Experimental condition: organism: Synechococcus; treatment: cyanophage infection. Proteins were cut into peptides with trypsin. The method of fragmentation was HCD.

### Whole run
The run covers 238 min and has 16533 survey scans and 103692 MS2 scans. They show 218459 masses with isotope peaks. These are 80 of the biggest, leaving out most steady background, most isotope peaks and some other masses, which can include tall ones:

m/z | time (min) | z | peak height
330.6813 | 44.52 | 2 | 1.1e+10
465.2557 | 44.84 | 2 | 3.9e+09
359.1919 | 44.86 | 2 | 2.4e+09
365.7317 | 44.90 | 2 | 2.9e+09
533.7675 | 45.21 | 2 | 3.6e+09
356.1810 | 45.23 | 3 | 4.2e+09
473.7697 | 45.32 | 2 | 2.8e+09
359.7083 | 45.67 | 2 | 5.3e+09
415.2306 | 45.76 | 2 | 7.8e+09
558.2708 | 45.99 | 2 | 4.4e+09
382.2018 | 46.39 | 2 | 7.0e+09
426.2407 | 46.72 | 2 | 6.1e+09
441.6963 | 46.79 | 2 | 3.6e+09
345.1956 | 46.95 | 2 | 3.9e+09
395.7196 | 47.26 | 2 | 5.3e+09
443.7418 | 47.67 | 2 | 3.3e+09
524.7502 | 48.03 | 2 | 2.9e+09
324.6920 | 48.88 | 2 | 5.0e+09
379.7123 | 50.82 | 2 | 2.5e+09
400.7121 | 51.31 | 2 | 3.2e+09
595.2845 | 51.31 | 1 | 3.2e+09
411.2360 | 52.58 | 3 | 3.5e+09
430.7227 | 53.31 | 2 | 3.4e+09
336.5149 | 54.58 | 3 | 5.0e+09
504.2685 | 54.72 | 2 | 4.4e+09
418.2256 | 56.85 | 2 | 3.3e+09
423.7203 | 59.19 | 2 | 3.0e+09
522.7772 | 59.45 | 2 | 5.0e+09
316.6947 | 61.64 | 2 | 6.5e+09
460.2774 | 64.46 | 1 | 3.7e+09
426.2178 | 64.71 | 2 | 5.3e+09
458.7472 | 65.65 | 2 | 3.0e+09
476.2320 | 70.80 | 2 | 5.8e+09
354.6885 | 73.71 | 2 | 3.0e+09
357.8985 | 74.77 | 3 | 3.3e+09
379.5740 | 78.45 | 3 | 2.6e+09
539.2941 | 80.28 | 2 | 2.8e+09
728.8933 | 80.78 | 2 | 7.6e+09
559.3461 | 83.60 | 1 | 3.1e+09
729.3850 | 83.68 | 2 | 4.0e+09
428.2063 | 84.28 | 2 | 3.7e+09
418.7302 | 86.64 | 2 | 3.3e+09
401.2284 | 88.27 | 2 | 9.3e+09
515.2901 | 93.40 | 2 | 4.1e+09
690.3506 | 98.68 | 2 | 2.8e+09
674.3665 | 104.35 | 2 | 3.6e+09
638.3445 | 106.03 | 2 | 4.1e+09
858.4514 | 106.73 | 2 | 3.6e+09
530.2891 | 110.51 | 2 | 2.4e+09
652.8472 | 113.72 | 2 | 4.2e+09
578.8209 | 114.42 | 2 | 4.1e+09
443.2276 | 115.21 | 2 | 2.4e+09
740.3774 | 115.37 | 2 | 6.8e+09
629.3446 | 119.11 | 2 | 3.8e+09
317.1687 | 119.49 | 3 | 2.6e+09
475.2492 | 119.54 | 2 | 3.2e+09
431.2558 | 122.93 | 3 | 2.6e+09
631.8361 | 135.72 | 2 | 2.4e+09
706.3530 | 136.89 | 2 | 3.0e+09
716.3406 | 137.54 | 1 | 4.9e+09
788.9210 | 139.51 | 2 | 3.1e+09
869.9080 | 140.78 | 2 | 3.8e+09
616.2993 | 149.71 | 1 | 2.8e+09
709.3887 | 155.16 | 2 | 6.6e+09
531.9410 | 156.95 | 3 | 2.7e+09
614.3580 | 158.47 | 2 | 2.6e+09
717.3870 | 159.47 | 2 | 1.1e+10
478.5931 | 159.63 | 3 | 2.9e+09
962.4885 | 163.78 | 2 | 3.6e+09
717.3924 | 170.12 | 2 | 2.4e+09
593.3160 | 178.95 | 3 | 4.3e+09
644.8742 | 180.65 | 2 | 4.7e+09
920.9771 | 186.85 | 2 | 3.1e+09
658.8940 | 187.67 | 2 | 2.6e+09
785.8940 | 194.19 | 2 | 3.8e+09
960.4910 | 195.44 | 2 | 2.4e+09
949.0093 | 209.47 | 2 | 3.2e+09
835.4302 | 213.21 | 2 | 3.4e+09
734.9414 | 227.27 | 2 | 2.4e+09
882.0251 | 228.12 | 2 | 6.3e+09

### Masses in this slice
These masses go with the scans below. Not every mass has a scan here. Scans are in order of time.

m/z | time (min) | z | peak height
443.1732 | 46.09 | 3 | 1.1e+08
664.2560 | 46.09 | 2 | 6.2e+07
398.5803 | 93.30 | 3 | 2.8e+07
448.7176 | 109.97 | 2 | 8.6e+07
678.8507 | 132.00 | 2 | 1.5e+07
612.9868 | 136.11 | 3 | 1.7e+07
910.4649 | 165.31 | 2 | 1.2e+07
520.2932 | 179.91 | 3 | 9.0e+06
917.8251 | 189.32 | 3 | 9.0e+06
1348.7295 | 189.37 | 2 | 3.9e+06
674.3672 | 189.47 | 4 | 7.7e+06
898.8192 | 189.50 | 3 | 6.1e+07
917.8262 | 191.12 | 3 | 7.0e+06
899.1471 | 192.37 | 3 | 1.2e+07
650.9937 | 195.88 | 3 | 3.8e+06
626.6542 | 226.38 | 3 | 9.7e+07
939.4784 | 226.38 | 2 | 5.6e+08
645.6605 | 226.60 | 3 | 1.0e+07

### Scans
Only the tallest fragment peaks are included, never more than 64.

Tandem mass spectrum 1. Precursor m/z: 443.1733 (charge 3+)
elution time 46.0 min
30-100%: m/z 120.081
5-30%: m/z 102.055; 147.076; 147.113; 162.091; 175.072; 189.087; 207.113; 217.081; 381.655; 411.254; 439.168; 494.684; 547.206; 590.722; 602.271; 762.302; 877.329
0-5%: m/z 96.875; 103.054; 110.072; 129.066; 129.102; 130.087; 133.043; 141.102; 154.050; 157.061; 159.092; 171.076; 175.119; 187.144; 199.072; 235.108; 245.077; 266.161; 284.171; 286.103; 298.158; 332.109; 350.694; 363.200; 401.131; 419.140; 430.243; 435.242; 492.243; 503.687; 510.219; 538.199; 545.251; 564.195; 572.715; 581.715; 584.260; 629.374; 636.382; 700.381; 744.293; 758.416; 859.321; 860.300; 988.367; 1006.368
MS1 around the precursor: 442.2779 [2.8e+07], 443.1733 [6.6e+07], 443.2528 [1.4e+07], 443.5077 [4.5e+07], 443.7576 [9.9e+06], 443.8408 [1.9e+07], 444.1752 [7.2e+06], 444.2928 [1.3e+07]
Interpreted peaks:
102.055	Imm-E
110.072	Imm-H
120.081	Imm-F
129.102	y1-18
130.087	y1-17
133.043	Imm-C(cam)
147.076	int(SS-28)
147.113	y1
157.061	int(SS-18)
175.072	int(SS)
189.087	int(SE-28)
199.072	int(SE-18)
207.113	a2
217.081	int(SE)
235.108	b2
245.077	int(ED)
266.161	y2-18
284.171	y2
332.109	int(SED)
381.655	y6^2+
419.140	int(SSED)
439.168	y7^2+
494.684	y8-18^2+
503.687	y8^2+
538.199	y9-18^2+
545.251	y4
547.206	y9^2+
581.715	y10-18^2+
584.260	y5-18
590.722	y10^2+
602.271	y5
744.293	y6-18
762.302	y6
859.321	y7-18
860.300	y7-17
877.329	y7
988.367	y8-18
1006.368	y8
Possible identities: {"FSSEDC(+57.02)GTC(+57.02)HK": "secure"}

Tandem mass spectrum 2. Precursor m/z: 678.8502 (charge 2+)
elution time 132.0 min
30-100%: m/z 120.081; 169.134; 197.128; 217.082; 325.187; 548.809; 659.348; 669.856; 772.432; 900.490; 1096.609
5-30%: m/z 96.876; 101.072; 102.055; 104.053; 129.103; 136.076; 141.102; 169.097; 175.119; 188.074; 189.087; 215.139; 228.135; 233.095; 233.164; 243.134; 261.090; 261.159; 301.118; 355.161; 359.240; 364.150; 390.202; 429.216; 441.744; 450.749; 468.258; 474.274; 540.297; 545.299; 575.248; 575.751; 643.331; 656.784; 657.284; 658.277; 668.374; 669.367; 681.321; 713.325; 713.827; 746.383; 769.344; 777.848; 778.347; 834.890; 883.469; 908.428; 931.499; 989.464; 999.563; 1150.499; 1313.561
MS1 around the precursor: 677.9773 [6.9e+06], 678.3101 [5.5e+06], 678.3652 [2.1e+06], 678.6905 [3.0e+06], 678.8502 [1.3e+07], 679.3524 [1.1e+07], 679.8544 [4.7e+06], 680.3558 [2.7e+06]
Interpreted peaks:
101.072	Imm-Q
102.055	Imm-E
104.053	Imm-M
169.134	int(PV-28)
175.119	y1
197.128	int(PV)
228.135	int(VQ)
233.095	a2
261.090	b2
325.187	int(PVQ)
359.240	y3
441.744	y8-18^2+
450.749	y8^2+
540.297	y10-17^2+
545.299	y5
548.809	y10^2+
659.348	y6
772.432	y7
883.469	y8-17
900.490	y8
999.563	y9
1096.609	y10
Possible identities: {"MEPVQINADAIR": "secure"}

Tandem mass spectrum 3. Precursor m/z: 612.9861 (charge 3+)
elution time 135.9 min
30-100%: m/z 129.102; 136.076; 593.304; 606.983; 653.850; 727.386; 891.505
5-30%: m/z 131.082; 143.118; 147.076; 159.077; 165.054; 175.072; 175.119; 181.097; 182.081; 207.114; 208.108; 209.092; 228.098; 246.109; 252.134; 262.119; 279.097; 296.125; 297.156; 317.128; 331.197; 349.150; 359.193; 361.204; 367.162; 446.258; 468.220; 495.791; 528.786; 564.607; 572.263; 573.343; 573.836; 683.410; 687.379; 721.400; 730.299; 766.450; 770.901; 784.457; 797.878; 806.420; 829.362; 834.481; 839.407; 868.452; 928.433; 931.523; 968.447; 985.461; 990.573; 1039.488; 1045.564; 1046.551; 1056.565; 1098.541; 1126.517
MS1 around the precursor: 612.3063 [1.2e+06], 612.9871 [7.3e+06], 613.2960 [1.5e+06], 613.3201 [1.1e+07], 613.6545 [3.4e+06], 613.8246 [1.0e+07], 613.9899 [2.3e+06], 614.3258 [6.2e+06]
Interpreted peaks:
131.082	int(AS-28)
136.076	Imm-Y
159.077	int(AS)
175.119	y1
208.108	b2-18
209.092	b2-17
297.156	b3
317.128	int(C(+57.02)GV)
361.204	y6^2+
367.162	b4-17
446.258	y8^2+
495.791	y9^2+
573.836	y11^2+
593.304	y5
606.983	parent-18^3+
653.850	y12^2+
721.400	y6
727.386	y13^2+
730.299	b7-18
770.901	y14^2+
806.420	y15^2+
829.362	b8-18
834.481	y7
891.505	y8
928.433	b9-18
985.461	b10-18
990.573	y9
1098.541	b11-18
Possible identities: {"QPASFC(+57.02)GVVGLKPTYGR": "secure"}

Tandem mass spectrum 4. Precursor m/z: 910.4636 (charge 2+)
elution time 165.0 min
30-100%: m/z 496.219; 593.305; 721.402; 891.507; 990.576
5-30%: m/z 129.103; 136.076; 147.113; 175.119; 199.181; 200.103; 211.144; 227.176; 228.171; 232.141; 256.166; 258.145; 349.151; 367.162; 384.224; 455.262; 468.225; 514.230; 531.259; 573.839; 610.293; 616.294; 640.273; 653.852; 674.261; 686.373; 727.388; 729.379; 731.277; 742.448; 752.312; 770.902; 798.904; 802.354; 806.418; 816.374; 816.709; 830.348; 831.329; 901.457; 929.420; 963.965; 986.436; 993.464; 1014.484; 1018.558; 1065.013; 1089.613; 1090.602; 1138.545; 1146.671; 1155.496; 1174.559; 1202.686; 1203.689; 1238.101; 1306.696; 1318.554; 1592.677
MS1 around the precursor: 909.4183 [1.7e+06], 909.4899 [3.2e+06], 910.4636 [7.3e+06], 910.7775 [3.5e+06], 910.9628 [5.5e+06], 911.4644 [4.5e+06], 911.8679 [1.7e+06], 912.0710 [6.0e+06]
Relative to scan 3, this peptide measures about 17.02 Da lighter. Shared peaks include scan 3's y6, y8, y9, y11^2+, y12^2+, y13^2+, y14^2+ and y15^2+.
Interpreted peaks:
136.076	Imm-Y
175.119	y1
232.141	y2
256.166	int(GVV)
349.151	b4-18
367.162	b4
496.219	b5-18
514.230	b5
573.839	y11^2+
593.305	y5
653.852	y12^2+
674.261	b6
721.402	y6
727.388	y13^2+
731.277	b7
770.902	y14^2+
802.354	a8
806.418	y15^2+
830.348	b8
891.507	y8
901.457	parent-18^2+
929.420	b9
986.436	b10
990.576	y9
1146.671	y11
1306.696	y12
Possible identities: {"(-17.03)-QPASFC(+57.02)GVVGLKPTYGR": "secure"}

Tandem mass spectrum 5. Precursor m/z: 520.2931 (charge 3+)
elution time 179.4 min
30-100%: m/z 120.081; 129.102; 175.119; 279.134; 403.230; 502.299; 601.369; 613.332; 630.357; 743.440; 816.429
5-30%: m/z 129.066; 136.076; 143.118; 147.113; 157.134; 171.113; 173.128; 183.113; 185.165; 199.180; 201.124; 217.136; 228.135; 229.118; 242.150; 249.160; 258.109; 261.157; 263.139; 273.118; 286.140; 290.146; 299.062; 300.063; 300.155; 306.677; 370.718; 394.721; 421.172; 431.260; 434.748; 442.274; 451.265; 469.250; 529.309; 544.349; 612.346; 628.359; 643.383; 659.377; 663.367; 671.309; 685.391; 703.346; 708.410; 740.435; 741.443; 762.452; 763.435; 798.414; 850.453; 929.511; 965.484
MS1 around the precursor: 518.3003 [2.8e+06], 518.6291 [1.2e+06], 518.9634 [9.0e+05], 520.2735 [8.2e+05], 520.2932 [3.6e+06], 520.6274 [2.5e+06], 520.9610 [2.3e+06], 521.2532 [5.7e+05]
Interpreted peaks:
175.119	y1
201.124	int(DI-28)
228.135	int(QV)
229.118	int(DI)
242.150	int(LQ)
273.118	y2-17
290.146	y2
300.155	int(DIA)
306.677	y5-18^2+
403.230	y3
502.299	y4
612.346	y5-18
613.332	y5-17
630.357	y5
685.391	b7
743.440	y6
798.414	b8-18
816.429	b8
929.511	b9
Possible identities: {"LKDIASGMLQVLDR": "secure"}

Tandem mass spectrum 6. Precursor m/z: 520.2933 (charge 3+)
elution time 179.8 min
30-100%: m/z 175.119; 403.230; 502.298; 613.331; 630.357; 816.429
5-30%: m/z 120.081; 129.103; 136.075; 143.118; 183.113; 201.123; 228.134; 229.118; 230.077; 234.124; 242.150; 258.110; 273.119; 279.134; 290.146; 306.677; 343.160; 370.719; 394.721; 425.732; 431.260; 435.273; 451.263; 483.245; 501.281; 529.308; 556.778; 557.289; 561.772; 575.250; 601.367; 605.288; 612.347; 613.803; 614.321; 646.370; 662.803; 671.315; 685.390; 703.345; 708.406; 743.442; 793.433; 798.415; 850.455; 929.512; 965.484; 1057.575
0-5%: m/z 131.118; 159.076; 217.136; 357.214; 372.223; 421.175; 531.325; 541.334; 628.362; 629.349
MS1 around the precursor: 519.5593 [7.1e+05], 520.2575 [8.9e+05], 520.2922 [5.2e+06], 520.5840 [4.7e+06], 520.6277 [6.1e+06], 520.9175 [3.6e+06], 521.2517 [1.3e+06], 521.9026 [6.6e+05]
Same precursor as scan 5 and at about the same time. Recurring here: that scan's b8, b9, y1, y2, y3, y4, y5 and y6.
Interpreted peaks:
159.076	int(AS)
175.119	y1
201.123	int(DI-28)
228.134	int(QV)
229.118	int(DI)
242.150	int(LQ)
273.119	y2-17
290.146	y2
306.677	y5-18^2+
357.214	b3
372.223	y6^2+
403.230	y3
502.298	y4
541.334	b5
612.347	y5-18
613.331	y5-17
628.362	b6
630.357	y5
685.390	b7
743.442	y6
798.415	b8-18
816.429	b8
929.512	b9
1057.575	b10
Possible identities: {"LKDIASGMLQVLDR": "secure"}

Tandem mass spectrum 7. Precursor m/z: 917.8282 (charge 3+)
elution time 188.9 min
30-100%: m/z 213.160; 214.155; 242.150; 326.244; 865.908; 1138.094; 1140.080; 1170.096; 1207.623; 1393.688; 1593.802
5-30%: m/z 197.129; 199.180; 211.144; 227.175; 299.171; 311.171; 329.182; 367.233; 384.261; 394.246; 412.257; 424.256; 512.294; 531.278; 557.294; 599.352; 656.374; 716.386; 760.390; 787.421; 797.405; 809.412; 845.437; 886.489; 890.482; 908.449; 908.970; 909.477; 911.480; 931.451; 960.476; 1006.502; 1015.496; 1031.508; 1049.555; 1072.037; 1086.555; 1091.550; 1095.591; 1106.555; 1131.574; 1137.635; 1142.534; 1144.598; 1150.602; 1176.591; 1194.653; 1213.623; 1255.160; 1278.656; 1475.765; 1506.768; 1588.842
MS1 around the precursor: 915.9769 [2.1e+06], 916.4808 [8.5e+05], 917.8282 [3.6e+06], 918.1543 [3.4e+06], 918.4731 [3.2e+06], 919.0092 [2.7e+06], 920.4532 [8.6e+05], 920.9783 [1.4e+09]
Interpreted peaks:
213.160	b2
326.244	b3
599.352	y6
809.412	y24^3+
1006.502	y20^2+
1091.550	y22^2+
1131.574	y23-17^2+
1137.635	y12
1140.080	y23^2+
1213.623	y24^2+
Possible identities: {"LVLFPGLSADSAEK(+57.02)EPGGDLVPANAVK": "outside chance", "LVLFPGLSAD(+57.02)SAEKEPGGDLVPANAVK": "outside chance", "LVLFPGLSADSAEKE(+57.02)PGGDLVPANAVK": "outside chance"}

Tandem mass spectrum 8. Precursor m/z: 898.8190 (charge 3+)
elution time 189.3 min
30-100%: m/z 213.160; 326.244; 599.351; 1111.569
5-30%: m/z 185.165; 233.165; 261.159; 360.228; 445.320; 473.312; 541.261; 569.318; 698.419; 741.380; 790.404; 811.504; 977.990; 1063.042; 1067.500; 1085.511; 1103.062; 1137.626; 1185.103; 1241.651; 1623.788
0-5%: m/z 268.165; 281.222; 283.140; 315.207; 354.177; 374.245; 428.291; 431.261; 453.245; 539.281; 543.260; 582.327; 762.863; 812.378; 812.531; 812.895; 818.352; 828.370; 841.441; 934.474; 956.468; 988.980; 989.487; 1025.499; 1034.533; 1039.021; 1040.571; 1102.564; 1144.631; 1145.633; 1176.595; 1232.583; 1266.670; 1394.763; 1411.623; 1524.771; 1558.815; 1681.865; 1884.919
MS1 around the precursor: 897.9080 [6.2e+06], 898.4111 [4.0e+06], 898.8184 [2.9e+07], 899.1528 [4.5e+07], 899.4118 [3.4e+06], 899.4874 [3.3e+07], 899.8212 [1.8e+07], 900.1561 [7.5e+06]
Interpreted peaks:
185.165	a2
213.160	b2
233.165	int(LF-28)
261.159	int(LF)
268.165	int(PGL)
283.140	int(PAN)
326.244	b3
354.177	int(PANA)
360.228	int(VLF)
431.261	y4
445.320	a4
453.245	int(PANAV)
473.312	b4
539.281	int(PGGDLV)
541.261	int(PGLSAD)
569.318	y12^2+
582.327	y6-17
599.351	y6
698.419	y7
790.404	y24^3+
811.504	y8
841.441	y17^2+
934.474	y19^2+
977.990	y20^2+
1034.533	y21^2+
1040.571	y11
1063.042	y22^2+
1102.564	y23-18^2+
1103.062	y23-17^2+
1111.569	y23^2+
1137.626	y12
1176.595	y24-17^2+
1185.103	y24^2+
1241.651	y25^2+
1266.670	y13
1394.763	y14
1681.865	y17
Possible identities: {"LVLFPGLSADSAEKEPGGDLVPANAVK": "secure"}

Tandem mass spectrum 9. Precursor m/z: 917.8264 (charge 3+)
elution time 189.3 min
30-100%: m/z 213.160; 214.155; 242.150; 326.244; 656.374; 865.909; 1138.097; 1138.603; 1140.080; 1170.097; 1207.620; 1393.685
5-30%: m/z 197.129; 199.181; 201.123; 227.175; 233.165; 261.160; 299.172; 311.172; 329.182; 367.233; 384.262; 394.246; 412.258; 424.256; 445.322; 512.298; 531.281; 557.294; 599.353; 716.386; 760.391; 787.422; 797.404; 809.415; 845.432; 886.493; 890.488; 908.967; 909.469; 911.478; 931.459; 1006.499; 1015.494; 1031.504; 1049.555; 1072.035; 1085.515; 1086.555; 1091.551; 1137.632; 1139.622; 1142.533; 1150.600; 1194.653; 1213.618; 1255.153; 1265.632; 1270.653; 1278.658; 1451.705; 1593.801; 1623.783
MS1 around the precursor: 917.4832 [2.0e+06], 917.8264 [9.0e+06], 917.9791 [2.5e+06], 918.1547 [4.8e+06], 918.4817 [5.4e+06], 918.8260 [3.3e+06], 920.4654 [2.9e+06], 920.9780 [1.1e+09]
Interpreted peaks: -
Possible identities: unidentified

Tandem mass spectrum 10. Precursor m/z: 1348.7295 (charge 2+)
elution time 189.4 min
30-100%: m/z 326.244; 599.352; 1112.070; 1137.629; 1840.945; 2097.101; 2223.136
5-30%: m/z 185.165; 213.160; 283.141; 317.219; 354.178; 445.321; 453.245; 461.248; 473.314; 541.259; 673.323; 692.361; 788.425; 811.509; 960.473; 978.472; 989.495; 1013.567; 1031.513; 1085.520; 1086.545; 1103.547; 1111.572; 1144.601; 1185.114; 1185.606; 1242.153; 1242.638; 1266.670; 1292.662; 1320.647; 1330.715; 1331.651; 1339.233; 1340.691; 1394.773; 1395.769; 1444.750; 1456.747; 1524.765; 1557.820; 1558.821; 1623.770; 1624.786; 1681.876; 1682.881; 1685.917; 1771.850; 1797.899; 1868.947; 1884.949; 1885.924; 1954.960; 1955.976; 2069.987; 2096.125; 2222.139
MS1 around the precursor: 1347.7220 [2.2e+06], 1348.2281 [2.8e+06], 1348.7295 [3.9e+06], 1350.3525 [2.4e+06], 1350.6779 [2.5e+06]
Interpreted peaks:
185.165	a2
213.160	b2
283.141	int(PAN)
317.219	y3
326.244	b3
354.178	int(PANA)
445.321	a4
453.245	int(PANAV)
473.314	b4
541.259	int(PGLSAD)
599.352	y6
811.509	y8
1013.567	b10
1111.572	y23^2+
1112.070	y23^2+ 13C
1137.629	y12
1185.114	y24^2+
1185.606	y24^2+ 13C
1266.670	y13
1394.773	y14
1395.769	y14 13C
1557.820	b15
1558.821	b15 13C
1681.876	y17
1682.881	y17 13C
1954.960	y20
1955.976	y20 13C
2222.139	y23
2223.136	y23 13C
Possible identities: {"LVLFPGLSADSAEKEPGGDLVPANAVK with an M+2 precursor": "probable"}

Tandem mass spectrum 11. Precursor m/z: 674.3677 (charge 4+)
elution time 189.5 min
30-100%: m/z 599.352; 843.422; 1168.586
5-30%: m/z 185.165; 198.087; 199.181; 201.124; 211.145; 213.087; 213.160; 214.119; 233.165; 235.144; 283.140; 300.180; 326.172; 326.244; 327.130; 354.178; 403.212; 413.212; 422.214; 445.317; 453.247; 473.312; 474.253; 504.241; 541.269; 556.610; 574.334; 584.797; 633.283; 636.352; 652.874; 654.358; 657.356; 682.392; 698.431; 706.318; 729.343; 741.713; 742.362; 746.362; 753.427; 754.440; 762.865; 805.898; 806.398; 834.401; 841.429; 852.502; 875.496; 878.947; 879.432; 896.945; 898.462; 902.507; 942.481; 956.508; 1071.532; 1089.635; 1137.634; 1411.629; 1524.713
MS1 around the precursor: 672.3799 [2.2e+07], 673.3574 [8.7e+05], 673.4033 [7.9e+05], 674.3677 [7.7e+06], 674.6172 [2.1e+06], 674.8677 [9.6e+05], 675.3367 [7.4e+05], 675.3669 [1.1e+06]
Same neutral mass as scan 8, in a different charge state and at about the same time. Shared peaks include scan 8's b2, b3, b4, y6, y7, y12 and y17^2+.
Interpreted peaks:
185.165	a2
213.160	b2
283.140	int(PAN)
300.180	y6^2+
326.244	b3
327.130	int(PGGD)
354.178	int(PANA)
445.317	a4
453.247	int(PANAV)
473.312	b4
599.352	y6
698.431	y7
841.429	y17^2+
942.481	b19^2+
1137.634	y12
Possible identities: {"LVLFPGLSADSAEKEPGGDLVPANAVK": "probable"}
Probably co-isolated: AAAAGAAGLVVPDLPLEEAER, 3+, precursor 674.03. Ions: b3 214.119, b6 413.212, y4 504.241, y5 633.283, b9 654.358, b10 753.427, y7 843.422, y8 956.508, y9 1071.532, y10 1168.586

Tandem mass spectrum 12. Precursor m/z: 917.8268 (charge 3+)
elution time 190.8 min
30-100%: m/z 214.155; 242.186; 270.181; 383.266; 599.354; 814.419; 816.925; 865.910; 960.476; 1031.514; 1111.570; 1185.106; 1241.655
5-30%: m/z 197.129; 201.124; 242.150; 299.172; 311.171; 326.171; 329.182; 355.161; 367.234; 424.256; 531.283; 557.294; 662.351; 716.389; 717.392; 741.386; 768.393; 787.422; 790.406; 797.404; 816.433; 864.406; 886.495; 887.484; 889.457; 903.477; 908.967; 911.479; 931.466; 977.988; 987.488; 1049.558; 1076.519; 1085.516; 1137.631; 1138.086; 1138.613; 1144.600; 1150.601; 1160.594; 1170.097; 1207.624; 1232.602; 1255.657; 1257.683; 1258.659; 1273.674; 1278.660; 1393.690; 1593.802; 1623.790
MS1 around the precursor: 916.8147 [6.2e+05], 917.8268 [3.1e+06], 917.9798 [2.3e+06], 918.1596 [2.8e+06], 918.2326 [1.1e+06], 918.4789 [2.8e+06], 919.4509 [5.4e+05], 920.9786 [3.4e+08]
Interpreted peaks:
242.186	a2
270.181	b2
311.171	int(AEK-18)
329.182	int(AEK)
383.266	b3
599.354	y6
790.406	y24^3+
977.988	y20^2+
1111.570	y23^2+
1137.631	y12
1185.106	y24^2+
1241.655	y25^2+
Possible identities: {"(+57.02)-LVLFPGLSADSAEKEPGGDLVPANAVK": "outside chance"}

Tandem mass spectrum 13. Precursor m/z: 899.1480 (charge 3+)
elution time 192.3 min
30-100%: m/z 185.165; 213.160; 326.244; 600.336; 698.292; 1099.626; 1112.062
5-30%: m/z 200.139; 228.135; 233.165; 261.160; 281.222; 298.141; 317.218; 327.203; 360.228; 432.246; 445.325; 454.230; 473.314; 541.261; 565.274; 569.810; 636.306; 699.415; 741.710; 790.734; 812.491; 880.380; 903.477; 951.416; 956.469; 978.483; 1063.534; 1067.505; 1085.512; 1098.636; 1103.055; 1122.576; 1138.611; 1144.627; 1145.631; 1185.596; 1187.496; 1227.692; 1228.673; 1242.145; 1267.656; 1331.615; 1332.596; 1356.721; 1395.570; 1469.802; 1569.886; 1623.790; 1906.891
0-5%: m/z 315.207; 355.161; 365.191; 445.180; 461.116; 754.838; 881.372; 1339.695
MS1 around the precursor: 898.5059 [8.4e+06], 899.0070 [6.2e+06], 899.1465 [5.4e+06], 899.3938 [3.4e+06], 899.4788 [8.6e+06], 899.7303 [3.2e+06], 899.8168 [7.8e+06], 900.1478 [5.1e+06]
Against scan 11, this peptide measures about 0.98 Da heavier. Shared peaks include scan 11's b2, b3 and b4. Moved by the same mass: that scan's y6 to 600.336, y12 to 1138.611.
Interpreted peaks:
185.165	a2
213.160	b2
233.165	int(LF-28)
261.160	int(LF)
317.218	y3
326.244	b3
355.161	int(PAN(+0.98)A)
360.228	int(VLF)
432.246	y4
454.230	int(PAN(+0.98)AV)
473.314	b4
541.261	int(PGLSAD)
569.810	y12^2+
600.336	y6
790.734	y24^3+
812.491	y8
978.483	y20^2+
1063.534	y22^2+
1103.055	y23-18^2+
1112.062	y23^2+
1138.611	y12
1185.596	y24^2+
1242.145	y25^2+
1267.656	y13
Possible identities: {"LVLFPGLSADSAEKEPGGDLVPAN(+0.98)AVK": "probable"}

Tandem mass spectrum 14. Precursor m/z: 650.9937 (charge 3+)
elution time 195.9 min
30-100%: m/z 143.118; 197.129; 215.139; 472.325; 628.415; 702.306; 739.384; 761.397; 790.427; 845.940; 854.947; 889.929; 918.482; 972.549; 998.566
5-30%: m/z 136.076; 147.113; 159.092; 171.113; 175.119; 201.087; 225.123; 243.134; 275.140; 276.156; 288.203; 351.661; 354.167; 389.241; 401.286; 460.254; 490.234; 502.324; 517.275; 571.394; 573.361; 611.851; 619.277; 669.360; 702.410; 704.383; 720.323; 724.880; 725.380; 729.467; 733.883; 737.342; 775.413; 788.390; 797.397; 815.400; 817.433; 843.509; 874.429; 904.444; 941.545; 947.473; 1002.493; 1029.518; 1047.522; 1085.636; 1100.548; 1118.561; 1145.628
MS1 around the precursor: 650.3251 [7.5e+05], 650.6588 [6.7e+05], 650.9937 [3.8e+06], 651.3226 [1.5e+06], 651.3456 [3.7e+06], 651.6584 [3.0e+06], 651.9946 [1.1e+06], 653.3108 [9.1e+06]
Interpreted peaks:
147.113	y1
276.156	y2
389.241	y3
490.234	b4
502.324	y4
573.361	y5
619.277	b5
702.410	y6
720.323	b6
815.400	b7-18
817.433	y7
904.444	b8
918.482	y8
1029.518	y9-18
1047.522	y9
1100.548	y10-18
1118.561	y10
Possible identities: {"(+57.02)-ATLM(+15.99)ETIAETDEALIEK": "favoured"}

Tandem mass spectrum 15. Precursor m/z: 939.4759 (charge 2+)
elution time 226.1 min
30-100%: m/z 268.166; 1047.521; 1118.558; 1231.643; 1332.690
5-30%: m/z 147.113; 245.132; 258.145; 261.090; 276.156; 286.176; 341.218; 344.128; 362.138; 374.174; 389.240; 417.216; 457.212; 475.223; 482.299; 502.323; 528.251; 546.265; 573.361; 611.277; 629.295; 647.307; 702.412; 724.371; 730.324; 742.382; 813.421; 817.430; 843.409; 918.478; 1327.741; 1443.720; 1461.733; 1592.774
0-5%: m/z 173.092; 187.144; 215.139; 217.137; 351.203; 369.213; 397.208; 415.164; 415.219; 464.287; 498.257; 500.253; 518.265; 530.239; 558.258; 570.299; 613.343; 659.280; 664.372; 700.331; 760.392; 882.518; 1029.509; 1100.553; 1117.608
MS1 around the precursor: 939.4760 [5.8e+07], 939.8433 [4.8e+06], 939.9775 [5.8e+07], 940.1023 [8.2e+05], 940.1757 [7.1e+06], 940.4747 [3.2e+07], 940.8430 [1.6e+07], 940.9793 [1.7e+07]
Interpreted peaks:
147.113	y1
173.092	b2
187.144	int(TL-28)
215.139	int(TL)
217.137	int(LM-28)
245.132	int(LM)
258.145	y2-18
261.090	int(ME)
268.166	b3-18
276.156	y2
286.176	b3
344.128	int(MET-18)
362.138	int(MET)
374.174	int(LME)
389.240	y3
415.219	int(ETIA)
417.216	b4
475.223	int(TLME)
502.323	y4
518.265	a5
528.251	b5-18
546.265	b5
573.361	y5
629.295	b6-18
647.307	b6
742.382	b7-18
760.392	b7
813.421	b8-18
817.430	y7
918.478	y8
1029.509	y9-18
1047.521	y9
1100.553	y10-18
1118.558	y10
1231.643	y11
1332.690	y12
1443.720	y13-18
1461.733	y13
1592.774	y14
Possible identities: {"ATLMETIAETDEALIEK": "secure"}

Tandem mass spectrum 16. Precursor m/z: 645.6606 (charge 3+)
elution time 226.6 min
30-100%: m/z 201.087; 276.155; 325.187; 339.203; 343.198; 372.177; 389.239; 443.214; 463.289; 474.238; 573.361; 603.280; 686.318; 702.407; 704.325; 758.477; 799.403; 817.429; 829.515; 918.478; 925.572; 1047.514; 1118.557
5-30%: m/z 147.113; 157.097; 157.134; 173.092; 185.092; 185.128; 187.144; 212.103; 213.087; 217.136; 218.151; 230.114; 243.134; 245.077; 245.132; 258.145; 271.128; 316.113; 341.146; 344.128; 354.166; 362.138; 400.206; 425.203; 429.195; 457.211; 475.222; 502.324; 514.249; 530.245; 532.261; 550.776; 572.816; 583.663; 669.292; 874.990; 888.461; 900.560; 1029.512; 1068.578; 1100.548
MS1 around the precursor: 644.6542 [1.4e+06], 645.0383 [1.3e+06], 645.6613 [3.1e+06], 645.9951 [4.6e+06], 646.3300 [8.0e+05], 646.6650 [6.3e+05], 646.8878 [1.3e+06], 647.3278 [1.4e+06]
Compared with scan 15, this peptide measures about 57.02 Da heavier. The peaks in common include that scan's y1, y2, y3, y4, y5, y8 and y9. Moved by the same mass: that scan's b2 to 230.114, b3 to 343.198, b4 to 474.238, b5 to 603.280, b6 to 704.325.
Interpreted peaks:
147.113	y1
157.134	int(IA-28)
173.092	int(AE-28)
185.128	int(IA)
201.087	int(AE)
212.103	b2-18
217.136	int(LM-28)
230.114	b2
243.134	int(IE)
245.077	int(DE)
245.132	int(LM)
258.145	y2-18
276.155	y2
316.113	int(DEA)
325.187	b3-18
343.198	b3
344.128	int(MET-18)
362.138	int(MET)
389.239	y3
429.195	int(DEAL)
474.238	b4
475.222	int(TLME)
502.324	y4
550.776	y10-18^2+
573.361	y5
603.280	b5
686.318	b6-18
702.407	y6
704.325	b6
799.403	b7-18
918.478	y8
1029.512	y9-18
1047.514	y9
Possible identities: {"(+57.02)-ATLMETIAETDEALIEK": "favoured"}

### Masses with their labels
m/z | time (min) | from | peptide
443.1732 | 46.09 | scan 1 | FSSEDC(+57.02)GTC(+57.02)HK
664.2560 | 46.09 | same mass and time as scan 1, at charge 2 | FSSEDC(+57.02)GTC(+57.02)HK
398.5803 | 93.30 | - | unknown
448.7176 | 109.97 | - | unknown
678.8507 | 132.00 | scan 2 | MEPVQINADAIR
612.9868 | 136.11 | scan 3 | QPASFC(+57.02)GVVGLKPTYGR
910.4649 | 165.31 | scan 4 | (-17.03)-QPASFC(+57.02)GVVGLKPTYGR
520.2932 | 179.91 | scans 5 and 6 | LKDIASGMLQVLDR
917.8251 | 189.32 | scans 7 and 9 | LVLFPGLSADSAEK(+57.02)EPGGDLVPANAVK (only a guess)
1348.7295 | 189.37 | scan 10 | LVLFPGLSADSAEKEPGGDLVPANAVK with an M+2 precursor
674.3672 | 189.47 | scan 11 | LVLFPGLSADSAEKEPGGDLVPANAVK
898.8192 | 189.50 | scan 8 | LVLFPGLSADSAEKEPGGDLVPANAVK
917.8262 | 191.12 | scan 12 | (+57.02)-LVLFPGLSADSAEKEPGGDLVPANAVK (only a guess)
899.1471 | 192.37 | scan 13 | LVLFPGLSADSAEKEPGGDLVPAN(+0.98)AVK
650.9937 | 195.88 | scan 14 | (+57.02)-ATLM(+15.99)ETIAETDEALIEK (uncertain)
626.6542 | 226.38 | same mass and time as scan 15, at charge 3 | ATLMETIAETDEALIEK
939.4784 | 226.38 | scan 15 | ATLMETIAETDEALIEK
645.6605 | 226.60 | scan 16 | (+57.02)-ATLMETIAETDEALIEK (uncertain)